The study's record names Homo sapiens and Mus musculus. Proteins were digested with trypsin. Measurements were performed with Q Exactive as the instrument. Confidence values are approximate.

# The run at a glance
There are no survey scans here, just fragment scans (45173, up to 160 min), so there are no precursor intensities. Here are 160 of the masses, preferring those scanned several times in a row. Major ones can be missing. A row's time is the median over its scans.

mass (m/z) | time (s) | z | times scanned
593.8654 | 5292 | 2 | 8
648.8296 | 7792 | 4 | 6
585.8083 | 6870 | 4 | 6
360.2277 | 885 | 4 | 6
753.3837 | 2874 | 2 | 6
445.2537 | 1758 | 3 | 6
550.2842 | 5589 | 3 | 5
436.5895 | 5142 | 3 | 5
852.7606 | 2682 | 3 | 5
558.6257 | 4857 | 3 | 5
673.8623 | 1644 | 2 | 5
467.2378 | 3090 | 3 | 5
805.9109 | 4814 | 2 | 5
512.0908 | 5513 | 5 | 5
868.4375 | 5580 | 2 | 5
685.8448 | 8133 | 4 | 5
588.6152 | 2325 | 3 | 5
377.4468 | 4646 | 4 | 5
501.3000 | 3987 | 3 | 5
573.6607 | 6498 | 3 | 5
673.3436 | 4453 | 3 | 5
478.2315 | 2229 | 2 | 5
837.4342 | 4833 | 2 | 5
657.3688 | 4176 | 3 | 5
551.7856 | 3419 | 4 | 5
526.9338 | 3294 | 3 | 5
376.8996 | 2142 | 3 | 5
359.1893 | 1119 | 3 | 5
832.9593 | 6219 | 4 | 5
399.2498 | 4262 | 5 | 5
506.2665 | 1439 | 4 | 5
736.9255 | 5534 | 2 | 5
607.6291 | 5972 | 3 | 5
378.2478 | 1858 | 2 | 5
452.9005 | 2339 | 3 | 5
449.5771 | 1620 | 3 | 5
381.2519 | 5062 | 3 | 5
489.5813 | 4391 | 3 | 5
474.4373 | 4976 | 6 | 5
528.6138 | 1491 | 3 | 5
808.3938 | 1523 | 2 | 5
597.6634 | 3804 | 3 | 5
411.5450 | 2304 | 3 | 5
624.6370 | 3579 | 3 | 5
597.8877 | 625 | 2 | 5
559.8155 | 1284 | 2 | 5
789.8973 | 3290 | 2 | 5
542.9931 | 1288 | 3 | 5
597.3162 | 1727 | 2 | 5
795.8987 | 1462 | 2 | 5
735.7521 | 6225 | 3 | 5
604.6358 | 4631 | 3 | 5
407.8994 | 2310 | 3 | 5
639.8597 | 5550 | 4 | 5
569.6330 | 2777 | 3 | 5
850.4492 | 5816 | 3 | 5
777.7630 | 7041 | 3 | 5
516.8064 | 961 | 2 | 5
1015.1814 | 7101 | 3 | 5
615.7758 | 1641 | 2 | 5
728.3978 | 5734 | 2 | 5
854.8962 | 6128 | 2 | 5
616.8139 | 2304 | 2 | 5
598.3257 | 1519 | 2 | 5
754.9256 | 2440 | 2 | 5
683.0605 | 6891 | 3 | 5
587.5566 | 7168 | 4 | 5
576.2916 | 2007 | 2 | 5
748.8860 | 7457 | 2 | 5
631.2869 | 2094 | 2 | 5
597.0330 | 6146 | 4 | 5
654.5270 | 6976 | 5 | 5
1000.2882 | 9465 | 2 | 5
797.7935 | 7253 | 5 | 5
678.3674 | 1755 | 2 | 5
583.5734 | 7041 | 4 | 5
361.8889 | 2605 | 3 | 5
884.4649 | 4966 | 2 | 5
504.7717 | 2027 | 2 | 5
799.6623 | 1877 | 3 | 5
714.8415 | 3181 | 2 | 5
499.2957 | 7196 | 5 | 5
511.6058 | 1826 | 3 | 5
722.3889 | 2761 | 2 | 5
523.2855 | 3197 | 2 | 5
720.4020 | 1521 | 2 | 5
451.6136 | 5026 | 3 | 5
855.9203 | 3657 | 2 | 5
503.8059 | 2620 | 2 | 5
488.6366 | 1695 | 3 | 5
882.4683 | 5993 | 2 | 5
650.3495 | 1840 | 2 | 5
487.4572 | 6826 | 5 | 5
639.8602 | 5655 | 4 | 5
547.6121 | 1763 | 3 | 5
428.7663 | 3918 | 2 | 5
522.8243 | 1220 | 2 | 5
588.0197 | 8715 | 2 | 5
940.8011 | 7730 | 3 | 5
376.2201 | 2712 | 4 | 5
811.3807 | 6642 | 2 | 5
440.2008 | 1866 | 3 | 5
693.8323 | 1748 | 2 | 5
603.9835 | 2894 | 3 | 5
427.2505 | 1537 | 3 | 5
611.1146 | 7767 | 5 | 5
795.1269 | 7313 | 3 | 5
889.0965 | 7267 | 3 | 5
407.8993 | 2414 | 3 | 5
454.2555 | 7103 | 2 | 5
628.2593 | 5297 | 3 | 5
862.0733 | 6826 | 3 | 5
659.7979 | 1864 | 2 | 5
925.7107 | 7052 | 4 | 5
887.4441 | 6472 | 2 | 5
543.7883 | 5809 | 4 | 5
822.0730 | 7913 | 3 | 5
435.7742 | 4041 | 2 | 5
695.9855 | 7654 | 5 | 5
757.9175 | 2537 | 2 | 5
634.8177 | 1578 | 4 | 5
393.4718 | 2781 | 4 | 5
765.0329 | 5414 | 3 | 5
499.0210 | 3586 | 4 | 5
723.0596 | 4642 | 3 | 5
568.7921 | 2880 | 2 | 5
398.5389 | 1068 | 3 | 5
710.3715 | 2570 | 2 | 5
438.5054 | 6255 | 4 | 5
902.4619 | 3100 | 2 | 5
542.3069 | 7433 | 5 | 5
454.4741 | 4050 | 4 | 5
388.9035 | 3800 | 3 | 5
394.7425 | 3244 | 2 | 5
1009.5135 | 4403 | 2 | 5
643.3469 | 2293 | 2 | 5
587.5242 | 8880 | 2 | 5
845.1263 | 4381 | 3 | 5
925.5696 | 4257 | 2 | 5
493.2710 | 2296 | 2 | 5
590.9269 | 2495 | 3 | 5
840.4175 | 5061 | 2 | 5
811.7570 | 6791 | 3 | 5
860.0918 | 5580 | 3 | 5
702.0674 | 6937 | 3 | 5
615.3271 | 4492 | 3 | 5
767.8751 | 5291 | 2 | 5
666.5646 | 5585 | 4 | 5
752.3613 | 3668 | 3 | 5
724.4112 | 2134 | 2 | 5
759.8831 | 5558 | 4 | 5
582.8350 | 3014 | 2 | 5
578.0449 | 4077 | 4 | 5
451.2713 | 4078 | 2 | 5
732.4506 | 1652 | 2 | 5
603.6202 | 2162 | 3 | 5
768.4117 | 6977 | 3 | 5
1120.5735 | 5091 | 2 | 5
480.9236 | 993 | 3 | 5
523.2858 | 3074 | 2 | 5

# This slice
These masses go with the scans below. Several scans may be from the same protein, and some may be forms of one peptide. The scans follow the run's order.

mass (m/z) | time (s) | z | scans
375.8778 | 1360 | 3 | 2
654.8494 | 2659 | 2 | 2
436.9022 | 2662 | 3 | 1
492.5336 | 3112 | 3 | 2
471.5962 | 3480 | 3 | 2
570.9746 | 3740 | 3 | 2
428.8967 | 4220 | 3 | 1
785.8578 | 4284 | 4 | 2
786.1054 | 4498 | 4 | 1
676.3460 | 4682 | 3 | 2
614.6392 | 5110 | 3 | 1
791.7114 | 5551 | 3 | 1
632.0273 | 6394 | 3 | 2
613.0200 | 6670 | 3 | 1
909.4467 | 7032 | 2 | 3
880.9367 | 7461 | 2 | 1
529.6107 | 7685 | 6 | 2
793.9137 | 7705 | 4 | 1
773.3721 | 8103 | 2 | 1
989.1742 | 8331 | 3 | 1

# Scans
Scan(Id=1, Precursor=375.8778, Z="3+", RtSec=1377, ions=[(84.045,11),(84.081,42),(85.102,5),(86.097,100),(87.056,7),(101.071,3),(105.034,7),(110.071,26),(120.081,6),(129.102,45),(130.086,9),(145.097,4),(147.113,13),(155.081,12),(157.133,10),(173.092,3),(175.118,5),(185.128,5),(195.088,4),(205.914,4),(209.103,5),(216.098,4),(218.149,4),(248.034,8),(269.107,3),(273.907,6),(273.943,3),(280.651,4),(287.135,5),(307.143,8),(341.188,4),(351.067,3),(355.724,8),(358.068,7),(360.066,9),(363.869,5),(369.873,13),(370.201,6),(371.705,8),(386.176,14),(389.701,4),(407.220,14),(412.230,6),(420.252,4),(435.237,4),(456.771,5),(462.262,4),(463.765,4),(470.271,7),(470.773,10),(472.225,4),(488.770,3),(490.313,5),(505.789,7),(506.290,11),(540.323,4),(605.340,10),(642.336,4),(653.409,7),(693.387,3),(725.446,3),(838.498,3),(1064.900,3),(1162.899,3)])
First choice: QALAHGLKC(cam)K
Estimated confidence: 99%
From: Aconitate hydratase, mitochondrial (ACO2, Q99798)
Fragment annotation: 147.113 = y1, 307.143 = y2, 435.237 = y3, 605.340 = y5, 371.705 = y6++, 407.220 = y7++, 463.765 = y8++, 129.102 = y1-H2O, 130.086 = y1-NH3, 280.651 = b6-H2O++, 101.071 = a1, 369.873 = prec-H2O+++, 370.201 = prec-NH3+++, 84.045 = Imm-Q-NH3, 84.081 = Imm-K-NH3, 86.097 = Imm-L/I, 110.071 = Imm-H

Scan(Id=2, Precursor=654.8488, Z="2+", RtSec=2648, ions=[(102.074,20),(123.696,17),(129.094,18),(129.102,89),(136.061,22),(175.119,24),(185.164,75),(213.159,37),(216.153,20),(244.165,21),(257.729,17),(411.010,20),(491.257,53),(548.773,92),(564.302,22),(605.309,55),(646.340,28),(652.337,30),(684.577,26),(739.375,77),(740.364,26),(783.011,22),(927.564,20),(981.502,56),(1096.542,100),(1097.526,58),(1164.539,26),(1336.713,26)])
First choice: VLDGGKSQVSYR
Estimated confidence: 99%
From: Integrin beta-4 (ITGB4, P16144)
Fragment annotation: 175.119 = y1, 652.337 = y5, 739.375 = y6, 981.502 = y9, 491.257 = y9++, 1096.542 = y10, 548.773 = y10++, 605.309 = y11++, 213.159 = b2, 185.164 = a2, 646.340 = prec-NH3++

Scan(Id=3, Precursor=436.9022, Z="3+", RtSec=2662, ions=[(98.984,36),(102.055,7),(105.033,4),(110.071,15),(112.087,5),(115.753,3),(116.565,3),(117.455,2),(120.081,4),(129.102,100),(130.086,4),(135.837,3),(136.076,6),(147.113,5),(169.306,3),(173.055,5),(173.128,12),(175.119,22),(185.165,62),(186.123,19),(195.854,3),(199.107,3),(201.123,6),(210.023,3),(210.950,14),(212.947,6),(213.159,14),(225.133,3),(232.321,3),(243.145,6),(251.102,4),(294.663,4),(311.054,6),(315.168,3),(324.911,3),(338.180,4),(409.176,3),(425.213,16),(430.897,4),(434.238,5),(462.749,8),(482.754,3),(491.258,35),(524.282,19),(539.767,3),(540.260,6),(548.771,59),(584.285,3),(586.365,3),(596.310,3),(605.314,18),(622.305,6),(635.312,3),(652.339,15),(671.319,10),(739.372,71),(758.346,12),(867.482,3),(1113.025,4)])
Same neutral mass as scan 2, at another charge and at about the same time. Recurring here: scan 2's b2, y1, y5, y6, y9++, y10++ and y11++.
First choice: VLDGGKSQVSYR
Estimated confidence: 99%
From: Integrin beta-4 (ITGB4, P16144)
Fragment annotation: 175.119 = y1, 338.180 = y2, 425.213 = y3, 524.282 = y4, 652.339 = y5, 739.372 = y6, 434.238 = y7++, 462.749 = y8++, 491.258 = y9++, 548.771 = y10++, 605.314 = y11++, 213.159 = b2, 635.312 = y5-NH3, 539.767 = y10-H2O++, 540.260 = y10-NH3++, 596.310 = y11-H2O++, 185.165 = a2, 430.897 = prec-H2O+++, 173.055 = int DG, 186.123 = int GK, 243.145 = int GGK, 251.102 = int SY, 315.168 = int SQV, 112.087 = Imm-R-NH3, 136.076 = Imm-Y

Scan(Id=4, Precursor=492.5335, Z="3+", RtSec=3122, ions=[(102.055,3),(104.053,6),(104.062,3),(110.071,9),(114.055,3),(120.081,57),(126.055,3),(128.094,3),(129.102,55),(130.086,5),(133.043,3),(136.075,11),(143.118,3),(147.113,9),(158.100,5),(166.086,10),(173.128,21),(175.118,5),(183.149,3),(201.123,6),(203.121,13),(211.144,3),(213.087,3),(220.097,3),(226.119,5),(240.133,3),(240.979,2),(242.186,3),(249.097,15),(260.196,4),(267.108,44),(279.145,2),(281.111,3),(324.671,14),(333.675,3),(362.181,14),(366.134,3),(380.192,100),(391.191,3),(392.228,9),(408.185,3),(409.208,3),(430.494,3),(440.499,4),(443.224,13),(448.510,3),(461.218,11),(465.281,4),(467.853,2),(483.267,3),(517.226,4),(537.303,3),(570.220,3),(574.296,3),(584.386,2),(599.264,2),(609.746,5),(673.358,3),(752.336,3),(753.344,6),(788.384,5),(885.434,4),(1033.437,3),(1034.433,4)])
First choice: unknown

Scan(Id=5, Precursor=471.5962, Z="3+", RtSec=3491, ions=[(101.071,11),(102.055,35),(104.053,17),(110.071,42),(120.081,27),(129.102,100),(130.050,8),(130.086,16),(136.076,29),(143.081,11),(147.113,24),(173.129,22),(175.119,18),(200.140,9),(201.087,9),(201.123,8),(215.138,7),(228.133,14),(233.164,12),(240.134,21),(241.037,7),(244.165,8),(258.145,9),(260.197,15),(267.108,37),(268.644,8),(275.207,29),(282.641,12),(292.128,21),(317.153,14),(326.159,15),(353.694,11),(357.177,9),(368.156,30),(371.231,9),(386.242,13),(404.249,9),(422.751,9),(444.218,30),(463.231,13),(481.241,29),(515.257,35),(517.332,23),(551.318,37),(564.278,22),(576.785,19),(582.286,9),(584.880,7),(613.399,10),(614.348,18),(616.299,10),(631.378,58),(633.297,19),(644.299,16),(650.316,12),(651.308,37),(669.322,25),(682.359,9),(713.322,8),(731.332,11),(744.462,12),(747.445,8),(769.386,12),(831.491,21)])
First choice: HETLTSLNLEKK
Estimated confidence: 99%
From: Protein FAM162A (FAM162A, Q96A26)
Fragment annotation: 147.113 = y1, 275.207 = y2, 404.249 = y3, 517.332 = y4, 631.378 = y5, 744.462 = y6, 831.491 = y7, 267.108 = b2, 368.156 = b3, 481.241 = b4, 582.286 = b5, 669.322 = b6, 129.102 = y1-H2O, 130.086 = y1-NH3, 386.242 = y3-H2O, 614.348 = y5-NH3, 463.231 = b4-H2O, 564.278 = b5-H2O, 282.641 = b5-H2O++, 651.308 = b6-H2O, 326.159 = b6-H2O++, 173.129 = int SL-CO, 200.140 = int LN-CO, 201.123 = int SL, 215.138 = int TL, 228.133 = int LN, 240.134 = int EK-H2O, 258.145 = int EK, 357.177 = int NLE, 371.231 = int LEK, 102.055 = Imm-E, 110.071 = Imm-H
Likely interfering peptide: SRAEAESMYQIK/3 at m/z 471.57, with 260.197 = y2, 444.218 = b4, 515.257 = b5, 551.318 = y4, 644.299 = b6, 682.359 = y5, 731.332 = b7, 769.386 = y6

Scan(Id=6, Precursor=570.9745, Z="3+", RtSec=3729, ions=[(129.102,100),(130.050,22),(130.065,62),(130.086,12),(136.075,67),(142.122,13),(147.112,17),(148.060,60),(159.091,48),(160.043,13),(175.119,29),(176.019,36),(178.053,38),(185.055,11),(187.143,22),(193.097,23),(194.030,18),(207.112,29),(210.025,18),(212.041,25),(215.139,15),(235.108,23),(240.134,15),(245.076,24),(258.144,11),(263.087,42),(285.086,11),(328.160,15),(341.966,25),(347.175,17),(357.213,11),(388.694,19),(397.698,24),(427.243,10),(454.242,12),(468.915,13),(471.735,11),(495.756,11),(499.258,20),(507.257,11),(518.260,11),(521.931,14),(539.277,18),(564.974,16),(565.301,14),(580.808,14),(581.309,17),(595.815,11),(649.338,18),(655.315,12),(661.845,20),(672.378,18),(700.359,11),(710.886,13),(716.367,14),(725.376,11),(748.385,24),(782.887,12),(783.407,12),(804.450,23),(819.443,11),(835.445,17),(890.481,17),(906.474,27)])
First choice: AAQRHETLTSLNLEK
Estimated confidence: 90%
From: Protein FAM162A (FAM162A, Q96A26)
Fragment annotation: 147.112 = y1, 804.450 = y7, 427.243 = b4, 347.175 = b6++, 397.698 = b7++, 454.242 = b8++, 661.845 = b12++, 129.102 = y1-H2O, 130.086 = y1-NH3, 258.144 = y2-H2O, 388.694 = b7-H2O++, 495.756 = b9-H2O++, 539.277 = b10-H2O++, 595.815 = b11-H2O++, 564.974 = prec-H2O+++, 565.301 = prec-NH3+++

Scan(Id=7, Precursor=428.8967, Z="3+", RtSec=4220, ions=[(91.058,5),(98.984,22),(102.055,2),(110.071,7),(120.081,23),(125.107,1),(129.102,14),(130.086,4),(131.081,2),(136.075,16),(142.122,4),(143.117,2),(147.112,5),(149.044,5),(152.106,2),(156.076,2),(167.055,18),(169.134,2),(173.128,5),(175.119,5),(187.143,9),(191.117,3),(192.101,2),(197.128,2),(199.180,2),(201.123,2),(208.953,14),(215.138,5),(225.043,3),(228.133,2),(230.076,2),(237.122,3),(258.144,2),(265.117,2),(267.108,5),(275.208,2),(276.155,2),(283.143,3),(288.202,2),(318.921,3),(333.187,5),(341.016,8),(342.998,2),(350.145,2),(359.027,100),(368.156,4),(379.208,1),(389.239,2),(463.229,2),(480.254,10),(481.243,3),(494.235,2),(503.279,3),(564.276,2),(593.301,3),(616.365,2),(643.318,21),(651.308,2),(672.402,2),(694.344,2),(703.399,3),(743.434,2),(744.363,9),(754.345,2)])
Against scan 5, the neutral mass is about 128.10 Da lighter. The peaks in common include scan 5's b2, b3, b4 and y1. Shifted by that mass: scan 5's y3 to 276.155 (y2 here), y4 to 389.239 (y3 here), y5 to 503.279 (y4 here), y6 to 616.365 (y5 here), y7 to 703.399 (y6 here).
First choice: HETLTSLNLEK
Estimated confidence: 90%
From: Protein FAM162A (FAM162A, Q96A26)
Fragment annotation: 147.112 = y1, 276.155 = y2, 389.239 = y3, 503.279 = y4, 616.365 = y5, 703.399 = y6, 267.108 = b2, 368.156 = b3, 481.243 = b4, 129.102 = y1-H2O, 130.086 = y1-NH3, 258.144 = y2-H2O, 350.145 = b3-H2O, 463.229 = b4-H2O, 564.276 = b5-H2O, 651.308 = b6-H2O, 102.055 = Imm-E, 110.071 = Imm-H

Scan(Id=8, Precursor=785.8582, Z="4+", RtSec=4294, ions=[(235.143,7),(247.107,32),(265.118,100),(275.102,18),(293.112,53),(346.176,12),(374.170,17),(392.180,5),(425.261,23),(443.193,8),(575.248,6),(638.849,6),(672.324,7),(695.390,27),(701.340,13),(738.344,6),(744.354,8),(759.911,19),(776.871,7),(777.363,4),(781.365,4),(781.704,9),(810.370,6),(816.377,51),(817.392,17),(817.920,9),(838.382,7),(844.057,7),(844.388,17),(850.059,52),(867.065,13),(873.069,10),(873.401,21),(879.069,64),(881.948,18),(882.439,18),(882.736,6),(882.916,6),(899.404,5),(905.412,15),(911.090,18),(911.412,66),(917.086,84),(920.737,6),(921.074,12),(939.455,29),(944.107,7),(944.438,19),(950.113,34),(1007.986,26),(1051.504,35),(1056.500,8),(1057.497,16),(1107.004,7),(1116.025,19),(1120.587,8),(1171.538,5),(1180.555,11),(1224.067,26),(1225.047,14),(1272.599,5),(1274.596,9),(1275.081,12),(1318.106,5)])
First choice: EYVNSTSEESHDEDEIRPVQQQDLHR
Estimated confidence: 99%
From: Outer mitochondrial transmembrane helix translocase (ATAD1, Q8NBU5)
Fragment annotation: 425.261 = y3, 1120.587 = y9, 638.849 = y10++, 695.390 = y11++, 759.911 = y12++, 881.948 = y14++, 939.455 = y15++, 1007.986 = y16++, 672.324 = y16+++, 1051.504 = y17++, 701.340 = y17+++, 1116.025 = y18++, 744.354 = y18+++, 1180.555 = y19++, 1224.067 = y20++, 816.377 = y20+++, 1274.596 = y21++, 850.059 = y21+++, 1318.106 = y22++, 879.069 = y22+++, 917.086 = y23+++, 950.113 = y24+++, 293.112 = b2, 392.180 = b3, 1171.538 = y19-H2O++, 275.102 = b2-H2O, 374.170 = b3-H2O, 575.248 = b5-H2O, 265.118 = a2, 781.365 = prec-H2O++++

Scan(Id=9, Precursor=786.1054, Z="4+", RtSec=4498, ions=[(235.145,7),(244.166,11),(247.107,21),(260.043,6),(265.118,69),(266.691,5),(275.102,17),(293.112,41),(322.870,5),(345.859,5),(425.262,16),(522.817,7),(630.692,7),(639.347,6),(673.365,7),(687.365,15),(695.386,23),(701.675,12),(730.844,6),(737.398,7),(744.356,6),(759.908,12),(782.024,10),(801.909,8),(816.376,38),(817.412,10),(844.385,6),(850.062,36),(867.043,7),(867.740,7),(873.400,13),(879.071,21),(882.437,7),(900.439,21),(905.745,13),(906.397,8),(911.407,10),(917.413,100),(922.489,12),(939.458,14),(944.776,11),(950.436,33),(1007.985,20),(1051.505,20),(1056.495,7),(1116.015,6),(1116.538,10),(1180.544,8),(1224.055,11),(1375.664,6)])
Compared with scan 8, the neutral mass is about 0.99 Da heavier. Recurring here: scan 8's y17++, y18++, y18+++, y19++, y20++, y20+++, y21+++ and y22+++. Moved by the same mass, divided by the ion's charge: that scan's y23+++ to 917.413, y24+++ to 950.436.
First choice: EYVN(deam)STSEESHDEDEIRPVQQQDLHR
Estimated confidence: 85%
Also possible: EYVNSTSEESHDEDEIRPVQQQDLHR as its M+1 isotope [5%]
From: Outer mitochondrial transmembrane helix translocase (ATAD1, Q8NBU5)
Fragment annotation, assuming the first: 425.262 = y3, 695.386 = y11++, 759.908 = y12++, 817.412 = y13++, 939.458 = y15++, 1007.985 = y16++, 1051.505 = y17++, 1116.015 = y18++, 744.356 = y18+++, 1180.544 = y19++, 1224.055 = y20++, 816.376 = y20+++, 850.062 = y21+++, 879.071 = y22+++, 917.413 = y23+++, 950.436 = y24+++, 293.112 = b2, 906.397 = b23+++, 275.102 = b2-H2O, 265.118 = a2

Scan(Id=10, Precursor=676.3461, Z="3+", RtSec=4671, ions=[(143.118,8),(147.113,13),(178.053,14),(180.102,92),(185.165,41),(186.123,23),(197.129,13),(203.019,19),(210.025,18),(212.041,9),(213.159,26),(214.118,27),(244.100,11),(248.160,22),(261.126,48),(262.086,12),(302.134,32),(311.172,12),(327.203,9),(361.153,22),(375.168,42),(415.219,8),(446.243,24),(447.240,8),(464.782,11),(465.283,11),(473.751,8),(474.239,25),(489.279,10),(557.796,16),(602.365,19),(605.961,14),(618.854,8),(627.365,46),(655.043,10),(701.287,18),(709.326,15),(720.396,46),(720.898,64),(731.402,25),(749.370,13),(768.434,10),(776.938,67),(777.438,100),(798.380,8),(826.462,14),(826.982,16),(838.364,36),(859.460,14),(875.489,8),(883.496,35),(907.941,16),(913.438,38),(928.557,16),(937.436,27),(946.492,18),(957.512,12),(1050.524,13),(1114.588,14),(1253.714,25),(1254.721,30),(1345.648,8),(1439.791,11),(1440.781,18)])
First choice: IVYGHLDDPASQEIERGK
Estimated confidence: 90%
From: Aconitate hydratase, mitochondrial (ACO2, Q99798)
Fragment annotation: 147.113 = y1, 489.279 = y4, 602.365 = y5, 731.402 = y6, 859.460 = y7, 946.492 = y8, 473.751 = y8++, 1114.588 = y10, 557.796 = y10++, 907.941 = y16++, 213.159 = b2, 913.438 = b8, 186.123 = y2-H2O, 185.165 = a2
Likely interfering peptide: IM(ox)NVIGEPIDERGPIKTK/3 at m/z 676.04, with 248.160 = y2, 261.126 = b2, 375.168 = b3, 474.239 = b4, 928.557 = y8, 1253.714 = y11, 1439.791 = y13

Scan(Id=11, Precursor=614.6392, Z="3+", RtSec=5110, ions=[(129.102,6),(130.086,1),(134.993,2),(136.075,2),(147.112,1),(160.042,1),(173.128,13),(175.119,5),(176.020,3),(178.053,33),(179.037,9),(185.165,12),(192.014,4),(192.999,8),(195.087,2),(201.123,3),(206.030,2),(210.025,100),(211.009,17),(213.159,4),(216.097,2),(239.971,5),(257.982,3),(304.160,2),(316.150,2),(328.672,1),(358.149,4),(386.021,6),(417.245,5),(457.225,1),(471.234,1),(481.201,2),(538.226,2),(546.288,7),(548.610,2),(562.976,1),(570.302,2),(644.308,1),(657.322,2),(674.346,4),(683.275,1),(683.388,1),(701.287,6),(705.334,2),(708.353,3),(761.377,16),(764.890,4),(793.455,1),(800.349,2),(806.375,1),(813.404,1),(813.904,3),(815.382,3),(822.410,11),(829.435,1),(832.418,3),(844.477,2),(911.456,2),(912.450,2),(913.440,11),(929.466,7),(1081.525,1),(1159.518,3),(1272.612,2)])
Relative to scan 10, this peptide measures about 185.12 Da lighter. The peaks in common include that scan's b2 and b8. Moved by the same mass: scan 10's y4 to 304.160 (y2 here), y5 to 417.245 (y3 here), y6 to 546.288 (y4 here), y7 to 674.346 (y5 here), y8 to 761.377 (y6 here).
First choice: IVYGHLDDPASQEIER
Estimated confidence: 99%
From: Aconitate hydratase, mitochondrial (ACO2, Q99798)
Fragment annotation: 175.119 = y1, 304.160 = y2, 417.245 = y3, 546.288 = y4, 674.346 = y5, 761.377 = y6, 832.418 = y7, 929.466 = y8, 1159.518 = y10, 1272.612 = y11, 705.334 = y12++, 815.382 = y14++, 213.159 = b2, 570.302 = b5, 683.388 = b6, 913.440 = b8, 457.225 = b8++, 1081.525 = b10, 657.322 = y5-NH3, 328.672 = y5-H2O++, 911.456 = y8-H2O, 806.375 = y14-H2O++, 185.165 = a2, 358.149 = int YGH, 471.234 = int YGHL, 481.201 = int HLDD, 136.075 = Imm-Y

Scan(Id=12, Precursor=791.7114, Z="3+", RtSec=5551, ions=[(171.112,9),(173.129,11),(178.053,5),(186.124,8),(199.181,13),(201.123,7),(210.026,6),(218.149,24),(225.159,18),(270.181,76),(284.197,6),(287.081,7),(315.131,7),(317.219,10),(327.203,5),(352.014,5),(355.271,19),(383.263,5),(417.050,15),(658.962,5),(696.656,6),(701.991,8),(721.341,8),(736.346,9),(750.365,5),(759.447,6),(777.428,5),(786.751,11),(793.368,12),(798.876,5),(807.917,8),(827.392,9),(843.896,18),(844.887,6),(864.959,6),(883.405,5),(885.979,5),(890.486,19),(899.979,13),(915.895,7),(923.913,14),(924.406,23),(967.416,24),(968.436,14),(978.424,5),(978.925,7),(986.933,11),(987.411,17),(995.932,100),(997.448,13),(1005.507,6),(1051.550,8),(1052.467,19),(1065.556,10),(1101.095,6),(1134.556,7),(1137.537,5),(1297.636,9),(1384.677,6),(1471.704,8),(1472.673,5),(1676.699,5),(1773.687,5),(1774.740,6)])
First choice: VGLIGSC(cam)TNSSYEDMGRSAAVAK
Estimated confidence: 99%
From: Aconitate hydratase, mitochondrial (ACO2, Q99798)
Fragment annotation: 218.149 = y2, 317.219 = y3, 759.447 = y8, 890.486 = y9, 1005.507 = y10, 1134.556 = y11, 1297.636 = y12, 1384.677 = y13, 1471.704 = y14, 736.346 = y14++, 793.368 = y15++, 843.896 = y16++, 923.913 = y17++, 967.416 = y18++, 995.932 = y19++, 1052.467 = y20++, 701.991 = y20+++, 1137.537 = y22++, 270.181 = b3, 383.263 = b4, 201.123 = y2-NH3, 986.933 = y19-H2O++, 987.411 = y19-NH3++, 355.271 = a4, 171.112 = int GL, 284.197 = int GLI

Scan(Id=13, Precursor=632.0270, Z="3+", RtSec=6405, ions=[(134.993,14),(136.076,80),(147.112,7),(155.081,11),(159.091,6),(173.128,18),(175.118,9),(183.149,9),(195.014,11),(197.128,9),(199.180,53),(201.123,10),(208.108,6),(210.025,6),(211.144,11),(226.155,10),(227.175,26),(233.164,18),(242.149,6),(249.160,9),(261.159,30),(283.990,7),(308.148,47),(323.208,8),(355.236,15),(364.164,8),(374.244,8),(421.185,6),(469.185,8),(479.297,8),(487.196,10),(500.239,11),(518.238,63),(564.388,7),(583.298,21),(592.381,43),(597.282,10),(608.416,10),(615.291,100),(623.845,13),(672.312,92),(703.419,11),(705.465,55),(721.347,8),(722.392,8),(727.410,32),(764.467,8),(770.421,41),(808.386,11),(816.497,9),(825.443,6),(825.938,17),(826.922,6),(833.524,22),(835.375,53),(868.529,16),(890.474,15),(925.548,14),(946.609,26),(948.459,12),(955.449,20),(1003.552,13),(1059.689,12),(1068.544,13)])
First choice: LLQPPKGVLLYGPPGC(cam)GK
Estimated confidence: 99%
From: Outer mitochondrial transmembrane helix translocase (ATAD1, Q8NBU5)
Fragment annotation: 147.112 = y1, 364.164 = y3, 421.185 = y4, 518.238 = y5, 615.291 = y6, 308.148 = y6++, 672.312 = y7, 835.375 = y8, 948.459 = y9, 770.421 = y15++, 227.175 = b2, 355.236 = b3, 833.524 = b8, 946.609 = b9, 1059.689 = b10, 825.938 = y16-NH3++, 816.497 = b8-NH3, 199.180 = a2, 155.081 = int GP, 226.155 = int PK, 242.149 = int LQ, 323.208 = int PPK, 469.185 = int PPGC(cam)G, 479.297 = int PPKGV, 592.381 = int PPKGVL, 608.416 = int PKGVLL, 136.076 = Imm-Y

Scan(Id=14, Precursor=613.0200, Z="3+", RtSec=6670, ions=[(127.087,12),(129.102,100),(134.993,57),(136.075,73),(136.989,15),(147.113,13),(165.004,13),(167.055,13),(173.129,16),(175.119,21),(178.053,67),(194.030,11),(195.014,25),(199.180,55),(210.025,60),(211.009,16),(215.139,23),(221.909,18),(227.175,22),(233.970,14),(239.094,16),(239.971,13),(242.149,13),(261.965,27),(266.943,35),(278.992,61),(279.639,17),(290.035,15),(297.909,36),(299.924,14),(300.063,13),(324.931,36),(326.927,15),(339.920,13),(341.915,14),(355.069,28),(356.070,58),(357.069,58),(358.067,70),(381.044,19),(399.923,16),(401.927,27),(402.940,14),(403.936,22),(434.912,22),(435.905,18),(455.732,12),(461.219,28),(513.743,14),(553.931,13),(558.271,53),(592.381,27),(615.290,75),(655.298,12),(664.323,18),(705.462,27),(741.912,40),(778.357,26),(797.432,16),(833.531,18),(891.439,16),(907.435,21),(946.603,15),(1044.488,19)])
Compared with scan 13, this peptide measures about 57.02 Da lighter. The peaks in common include scan 13's b2, b8, b9 and y1. Shifted by that mass, divided by the ion's charge: scan 13's y5 to 461.219, y6 to 558.271, y6++ to 279.639, y7 to 615.290, y8 to 778.357.
First choice: LLQPPKGVLLYGPPGCGK
Estimated confidence: 99%
From: Outer mitochondrial transmembrane helix translocase (ATAD1, Q8NBU5)
Fragment annotation: 147.113 = y1, 461.219 = y5, 558.271 = y6, 279.639 = y6++, 615.290 = y7, 778.357 = y8, 891.439 = y9, 741.912 = y15++, 227.175 = b2, 833.531 = b8, 946.603 = b9, 129.102 = y1-H2O, 797.432 = y16-NH3++, 199.180 = a2, 592.381 = int PPKGVL, 136.075 = Imm-Y

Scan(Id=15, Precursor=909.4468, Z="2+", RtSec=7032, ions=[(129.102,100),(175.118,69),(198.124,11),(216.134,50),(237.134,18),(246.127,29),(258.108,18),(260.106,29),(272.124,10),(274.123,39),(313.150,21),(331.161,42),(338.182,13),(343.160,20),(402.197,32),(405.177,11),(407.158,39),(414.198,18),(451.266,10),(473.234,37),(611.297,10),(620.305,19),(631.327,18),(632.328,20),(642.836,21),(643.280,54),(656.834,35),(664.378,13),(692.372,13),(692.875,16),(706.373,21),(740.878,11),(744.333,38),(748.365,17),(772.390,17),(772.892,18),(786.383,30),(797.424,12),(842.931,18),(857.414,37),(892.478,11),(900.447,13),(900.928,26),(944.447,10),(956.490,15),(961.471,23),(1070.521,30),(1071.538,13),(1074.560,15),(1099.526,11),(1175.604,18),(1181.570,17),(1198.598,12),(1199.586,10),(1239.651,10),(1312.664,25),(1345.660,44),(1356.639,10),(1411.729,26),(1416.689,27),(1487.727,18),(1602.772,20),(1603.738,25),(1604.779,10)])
First choice: SKDAAFQNVLTHVC(cam)LD
Estimated confidence: 99%
From: Outer mitochondrial transmembrane helix translocase (ATAD1, Q8NBU5)
Fragment annotation: 407.158 = y3, 643.280 = y5, 744.333 = y6, 857.414 = y7, 956.490 = y8, 1070.521 = y9, 1198.598 = y10, 1345.660 = y11, 1416.689 = y12, 1487.727 = y13, 1602.772 = y14, 216.134 = b2, 331.161 = b3, 402.197 = b4, 473.234 = b5, 620.305 = b6, 748.365 = b7, 961.471 = b9, 1074.560 = b10, 1175.604 = b11, 1312.664 = b12, 656.834 = b12++, 1411.729 = b13, 706.373 = b13++, 786.383 = b14++, 842.931 = b15++, 1181.570 = y10-NH3, 198.124 = b2-H2O, 313.150 = b3-H2O, 944.447 = b9-NH3, 900.447 = prec-H2O++, 900.928 = prec-NH3++, 237.134 = int HV, 246.127 = int C(cam)L-CO, 258.108 = int DAA, 260.106 = int VC(cam), 274.123 = int C(cam)L, 338.182 = int THV, 405.177 = int DAAF, 451.266 = int VLTH

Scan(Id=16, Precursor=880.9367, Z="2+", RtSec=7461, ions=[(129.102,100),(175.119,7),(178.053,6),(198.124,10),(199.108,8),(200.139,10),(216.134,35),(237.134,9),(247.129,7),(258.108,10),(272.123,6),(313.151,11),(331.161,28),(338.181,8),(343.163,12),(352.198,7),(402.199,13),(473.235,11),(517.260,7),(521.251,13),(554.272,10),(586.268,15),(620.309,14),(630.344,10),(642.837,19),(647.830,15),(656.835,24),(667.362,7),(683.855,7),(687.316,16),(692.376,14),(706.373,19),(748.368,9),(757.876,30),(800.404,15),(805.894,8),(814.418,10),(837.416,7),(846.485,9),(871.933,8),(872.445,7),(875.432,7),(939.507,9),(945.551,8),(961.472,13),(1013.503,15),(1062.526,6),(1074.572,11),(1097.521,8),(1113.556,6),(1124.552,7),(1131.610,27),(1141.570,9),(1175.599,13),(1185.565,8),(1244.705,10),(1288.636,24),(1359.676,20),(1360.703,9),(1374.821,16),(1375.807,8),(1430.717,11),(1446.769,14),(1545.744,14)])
Relative to scan 15, this peptide measures about 57.02 Da lighter. Shared peaks include scan 15's b5, b6, b7, b9, b10, b11, b12++ and b13++. Moved by the same mass, divided by the ion's charge: scan 15's b14++ to 757.876, b15++ to 814.418, y5 to 586.268, y6 to 687.316, y7 to 800.404.
First choice: SKDAAFQNVLTHVCLD
Estimated confidence: 99%
From: Outer mitochondrial transmembrane helix translocase (ATAD1, Q8NBU5)
Fragment annotation: 247.129 = y2, 586.268 = y5, 687.316 = y6, 800.404 = y7, 1013.503 = y9, 1141.570 = y10, 1288.636 = y11, 1359.676 = y12, 1430.717 = y13, 1545.744 = y14, 837.416 = y15++, 216.134 = b2, 331.161 = b3, 402.199 = b4, 473.235 = b5, 620.309 = b6, 748.368 = b7, 961.472 = b9, 1074.572 = b10, 1175.599 = b11, 656.835 = b12++, 706.373 = b13++, 757.876 = b14++, 814.418 = b15++, 1124.552 = y10-NH3, 198.124 = b2-H2O, 199.108 = b2-NH3, 313.151 = b3-H2O, 647.830 = b12-H2O++, 805.894 = b15-NH3++, 871.933 = prec-H2O++, 237.134 = int HV, 258.108 = int DAA, 338.181 = int THV, 352.198 = int LTH

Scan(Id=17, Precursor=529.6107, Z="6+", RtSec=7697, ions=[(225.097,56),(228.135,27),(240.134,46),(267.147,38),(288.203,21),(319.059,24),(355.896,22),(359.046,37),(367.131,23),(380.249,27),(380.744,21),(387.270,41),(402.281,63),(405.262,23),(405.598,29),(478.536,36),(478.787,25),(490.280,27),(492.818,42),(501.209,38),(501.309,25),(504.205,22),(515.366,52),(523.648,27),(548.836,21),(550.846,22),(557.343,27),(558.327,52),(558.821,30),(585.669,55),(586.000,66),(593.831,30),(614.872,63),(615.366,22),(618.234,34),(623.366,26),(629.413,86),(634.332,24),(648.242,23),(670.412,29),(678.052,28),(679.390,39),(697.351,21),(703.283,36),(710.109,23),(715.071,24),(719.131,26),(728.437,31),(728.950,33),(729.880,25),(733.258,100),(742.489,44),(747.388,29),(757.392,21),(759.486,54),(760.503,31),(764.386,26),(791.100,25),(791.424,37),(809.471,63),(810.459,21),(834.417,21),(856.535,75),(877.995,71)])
First choice: VAMSHFEPNEYIHYDLLEKNINIVRK
Estimated confidence: 90%
From: Aconitate hydratase, mitochondrial (ACO2, Q99798)
Fragment annotation: 402.281 = y3, 515.366 = y4, 629.413 = y5, 742.489 = y6, 856.535 = y7, 492.818 = y8++, 557.343 = y9++, 670.412 = y11++, 809.471 = y13++, 877.995 = y14++, 585.669 = y14+++, 623.366 = y15+++, 791.100 = y19+++, 548.836 = y9-NH3++, 501.209 = int SHFE, 504.205 = int PNEY, 586.000 = y14+++ M+1

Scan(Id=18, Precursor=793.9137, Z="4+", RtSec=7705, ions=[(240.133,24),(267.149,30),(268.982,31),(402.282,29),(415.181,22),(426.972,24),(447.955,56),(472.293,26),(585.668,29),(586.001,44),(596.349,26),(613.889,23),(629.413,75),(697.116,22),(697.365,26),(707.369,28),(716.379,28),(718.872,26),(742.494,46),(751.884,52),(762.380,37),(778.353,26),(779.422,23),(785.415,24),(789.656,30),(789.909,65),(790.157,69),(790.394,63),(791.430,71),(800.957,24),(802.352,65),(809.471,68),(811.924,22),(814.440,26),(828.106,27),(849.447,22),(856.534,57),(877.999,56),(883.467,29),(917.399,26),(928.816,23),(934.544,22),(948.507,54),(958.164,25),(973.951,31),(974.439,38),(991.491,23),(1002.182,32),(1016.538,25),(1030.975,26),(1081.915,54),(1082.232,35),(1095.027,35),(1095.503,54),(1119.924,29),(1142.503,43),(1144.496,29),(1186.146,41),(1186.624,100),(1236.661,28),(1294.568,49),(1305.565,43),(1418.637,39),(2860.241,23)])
The same neutral mass as scan 17, in a different charge state and at about the same time. The peaks in common include scan 17's y3, y5, y6, y7, y13++, y14++ and y14+++.
First choice: VAMSHFEPNEYIHYDLLEKNINIVRK
Estimated confidence: 90%
From: Aconitate hydratase, mitochondrial (ACO2, Q99798)
Fragment annotation: 402.282 = y3, 629.413 = y5, 742.494 = y6, 856.534 = y7, 613.889 = y10++, 809.471 = y13++, 877.999 = y14++, 585.668 = y14+++, 934.544 = y15++, 1186.146 = y19++, 928.816 = y22+++, 802.352 = b7, 1142.503 = b10, 1305.565 = b11, 1418.637 = b12, 778.353 = b13++, 917.399 = b15++, 973.951 = b16++, 800.957 = y13-NH3++, 789.656 = prec-NH3++++, 586.001 = y14+++ M+1, 789.909 = prec-NH3++++ M+1, 790.157 = prec-NH3++++ M+2

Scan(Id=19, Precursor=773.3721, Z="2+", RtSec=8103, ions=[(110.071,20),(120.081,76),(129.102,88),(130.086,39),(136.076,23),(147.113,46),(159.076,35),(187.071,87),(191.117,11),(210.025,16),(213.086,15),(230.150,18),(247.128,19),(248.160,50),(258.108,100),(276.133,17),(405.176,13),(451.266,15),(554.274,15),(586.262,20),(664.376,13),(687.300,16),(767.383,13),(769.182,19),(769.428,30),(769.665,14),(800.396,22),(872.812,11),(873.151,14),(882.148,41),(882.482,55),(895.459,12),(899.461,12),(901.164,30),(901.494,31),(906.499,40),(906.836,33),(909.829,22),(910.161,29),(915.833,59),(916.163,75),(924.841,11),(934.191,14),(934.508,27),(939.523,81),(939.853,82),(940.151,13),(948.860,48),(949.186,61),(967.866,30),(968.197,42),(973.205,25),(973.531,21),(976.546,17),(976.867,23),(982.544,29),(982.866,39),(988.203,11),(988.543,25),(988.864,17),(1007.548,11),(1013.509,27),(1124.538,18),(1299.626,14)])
Against scan 16, this peptide measures about 215.13 Da lighter. Recurring here: that scan's y2, y5, y7 and y9. Shifted by that mass: that scan's b4 to 187.071 (b2 here), b5 to 258.108 (b3 here), b6 to 405.176 (b4 here).
First choice: DAAFQNVLTHVCLD
Estimated confidence: 99%
From: Outer mitochondrial transmembrane helix translocase (ATAD1, Q8NBU5)
Fragment annotation: 247.128 = y2, 586.262 = y5, 800.396 = y7, 899.461 = y8, 1013.509 = y9, 187.071 = b2, 258.108 = b3, 405.176 = b4, 1299.626 = b12, 1124.538 = y10-NH3, 159.076 = a2, 451.266 = int VLTH, 110.071 = Imm-H, 120.081 = Imm-F

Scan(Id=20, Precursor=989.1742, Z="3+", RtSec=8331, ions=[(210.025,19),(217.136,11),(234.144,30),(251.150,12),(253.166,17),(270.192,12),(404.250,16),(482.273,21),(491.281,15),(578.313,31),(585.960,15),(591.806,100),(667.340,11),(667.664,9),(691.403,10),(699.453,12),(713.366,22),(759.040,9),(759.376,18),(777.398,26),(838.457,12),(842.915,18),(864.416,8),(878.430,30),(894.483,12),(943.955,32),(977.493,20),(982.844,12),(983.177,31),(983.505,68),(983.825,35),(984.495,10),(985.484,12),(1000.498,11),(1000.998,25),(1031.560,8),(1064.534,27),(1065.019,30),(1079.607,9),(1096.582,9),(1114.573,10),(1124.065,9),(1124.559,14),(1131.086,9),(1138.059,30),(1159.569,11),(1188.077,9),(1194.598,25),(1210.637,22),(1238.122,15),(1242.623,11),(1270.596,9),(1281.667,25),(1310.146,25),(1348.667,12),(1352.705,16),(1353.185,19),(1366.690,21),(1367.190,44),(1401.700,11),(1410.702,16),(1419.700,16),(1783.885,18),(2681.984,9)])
First choice: LRPDRVAMQDATAQMAMLQFISSGLSK
Estimated confidence: 99%
From: Aconitate hydratase, mitochondrial (ACO2, Q99798)
Fragment annotation: 234.144 = y2, 404.250 = y4, 491.281 = y5, 578.313 = y6, 691.403 = y7, 838.457 = y8, 1079.607 = y10, 1210.637 = y11, 1783.885 = y17, 1242.623 = y23++, 1348.667 = y25++, 270.192 = b2, 482.273 = b4, 591.806 = b10++, 713.366 = b13++, 777.398 = b14++, 842.915 = b15++, 878.430 = b16++, 943.955 = b17++, 1000.498 = b18++, 1064.534 = b19++, 1138.059 = b20++, 1194.598 = b21++, 1238.122 = b22++, 1310.146 = b24++, 1366.690 = b25++, 253.166 = b2-NH3, 1401.700 = b26-NH3++, 983.177 = prec-H2O+++, 983.505 = prec-NH3+++, 1000.998 = b18++ M+1, 1367.190 = b25++ M+1

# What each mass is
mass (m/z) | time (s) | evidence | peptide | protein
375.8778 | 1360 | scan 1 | QALAHGLKC(cam)K | ACO2
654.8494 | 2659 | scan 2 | VLDGGKSQVSYR | ITGB4
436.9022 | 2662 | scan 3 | VLDGGKSQVSYR | ITGB4
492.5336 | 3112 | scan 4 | unassigned | -
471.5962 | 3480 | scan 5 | HETLTSLNLEKK | FAM162A
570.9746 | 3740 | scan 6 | AAQRHETLTSLNLEK | FAM162A
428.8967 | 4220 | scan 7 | HETLTSLNLEK | FAM162A
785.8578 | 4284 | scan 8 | EYVNSTSEESHDEDEIRPVQQQDLHR | ATAD1
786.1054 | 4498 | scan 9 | EYVN(deam)STSEESHDEDEIRPVQQQDLHR | ATAD1
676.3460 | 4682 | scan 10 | IVYGHLDDPASQEIERGK | ACO2
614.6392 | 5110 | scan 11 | IVYGHLDDPASQEIER | ACO2
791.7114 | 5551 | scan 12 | VGLIGSC(cam)TNSSYEDMGRSAAVAK | ACO2
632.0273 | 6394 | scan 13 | LLQPPKGVLLYGPPGC(cam)GK | ATAD1
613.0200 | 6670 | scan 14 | LLQPPKGVLLYGPPGCGK | ATAD1
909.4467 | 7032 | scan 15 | SKDAAFQNVLTHVC(cam)LD | ATAD1
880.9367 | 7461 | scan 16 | SKDAAFQNVLTHVCLD | ATAD1
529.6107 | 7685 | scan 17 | VAMSHFEPNEYIHYDLLEKNINIVRK | ACO2
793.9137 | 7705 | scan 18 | VAMSHFEPNEYIHYDLLEKNINIVRK | ACO2
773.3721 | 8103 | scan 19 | DAAFQNVLTHVCLD | ATAD1
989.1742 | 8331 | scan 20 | LRPDRVAMQDATAQMAMLQFISSGLSK | ACO2

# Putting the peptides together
- Scans 1, 10, 11, 12, 17, 18 and 20: 6 peptides of Aconitate hydratase, mitochondrial (ACO2, Q99798). These scans cover residues 32-57, 69-86, 91-117 and 379-411 of its 780 residues.
- Scans 5, 6 and 7: 3 peptides of Protein FAM162A (FAM162A, Q96A26). These scans cover residues 125-140 of its 154 residues.
- Scans 8, 9, 13, 14, 15, 16 and 19: 4 peptides of Outer mitochondrial transmembrane helix translocase (ATAD1, Q8NBU5). These scans cover residues 122-139, 313-338 and 346-361 of its 361 residues.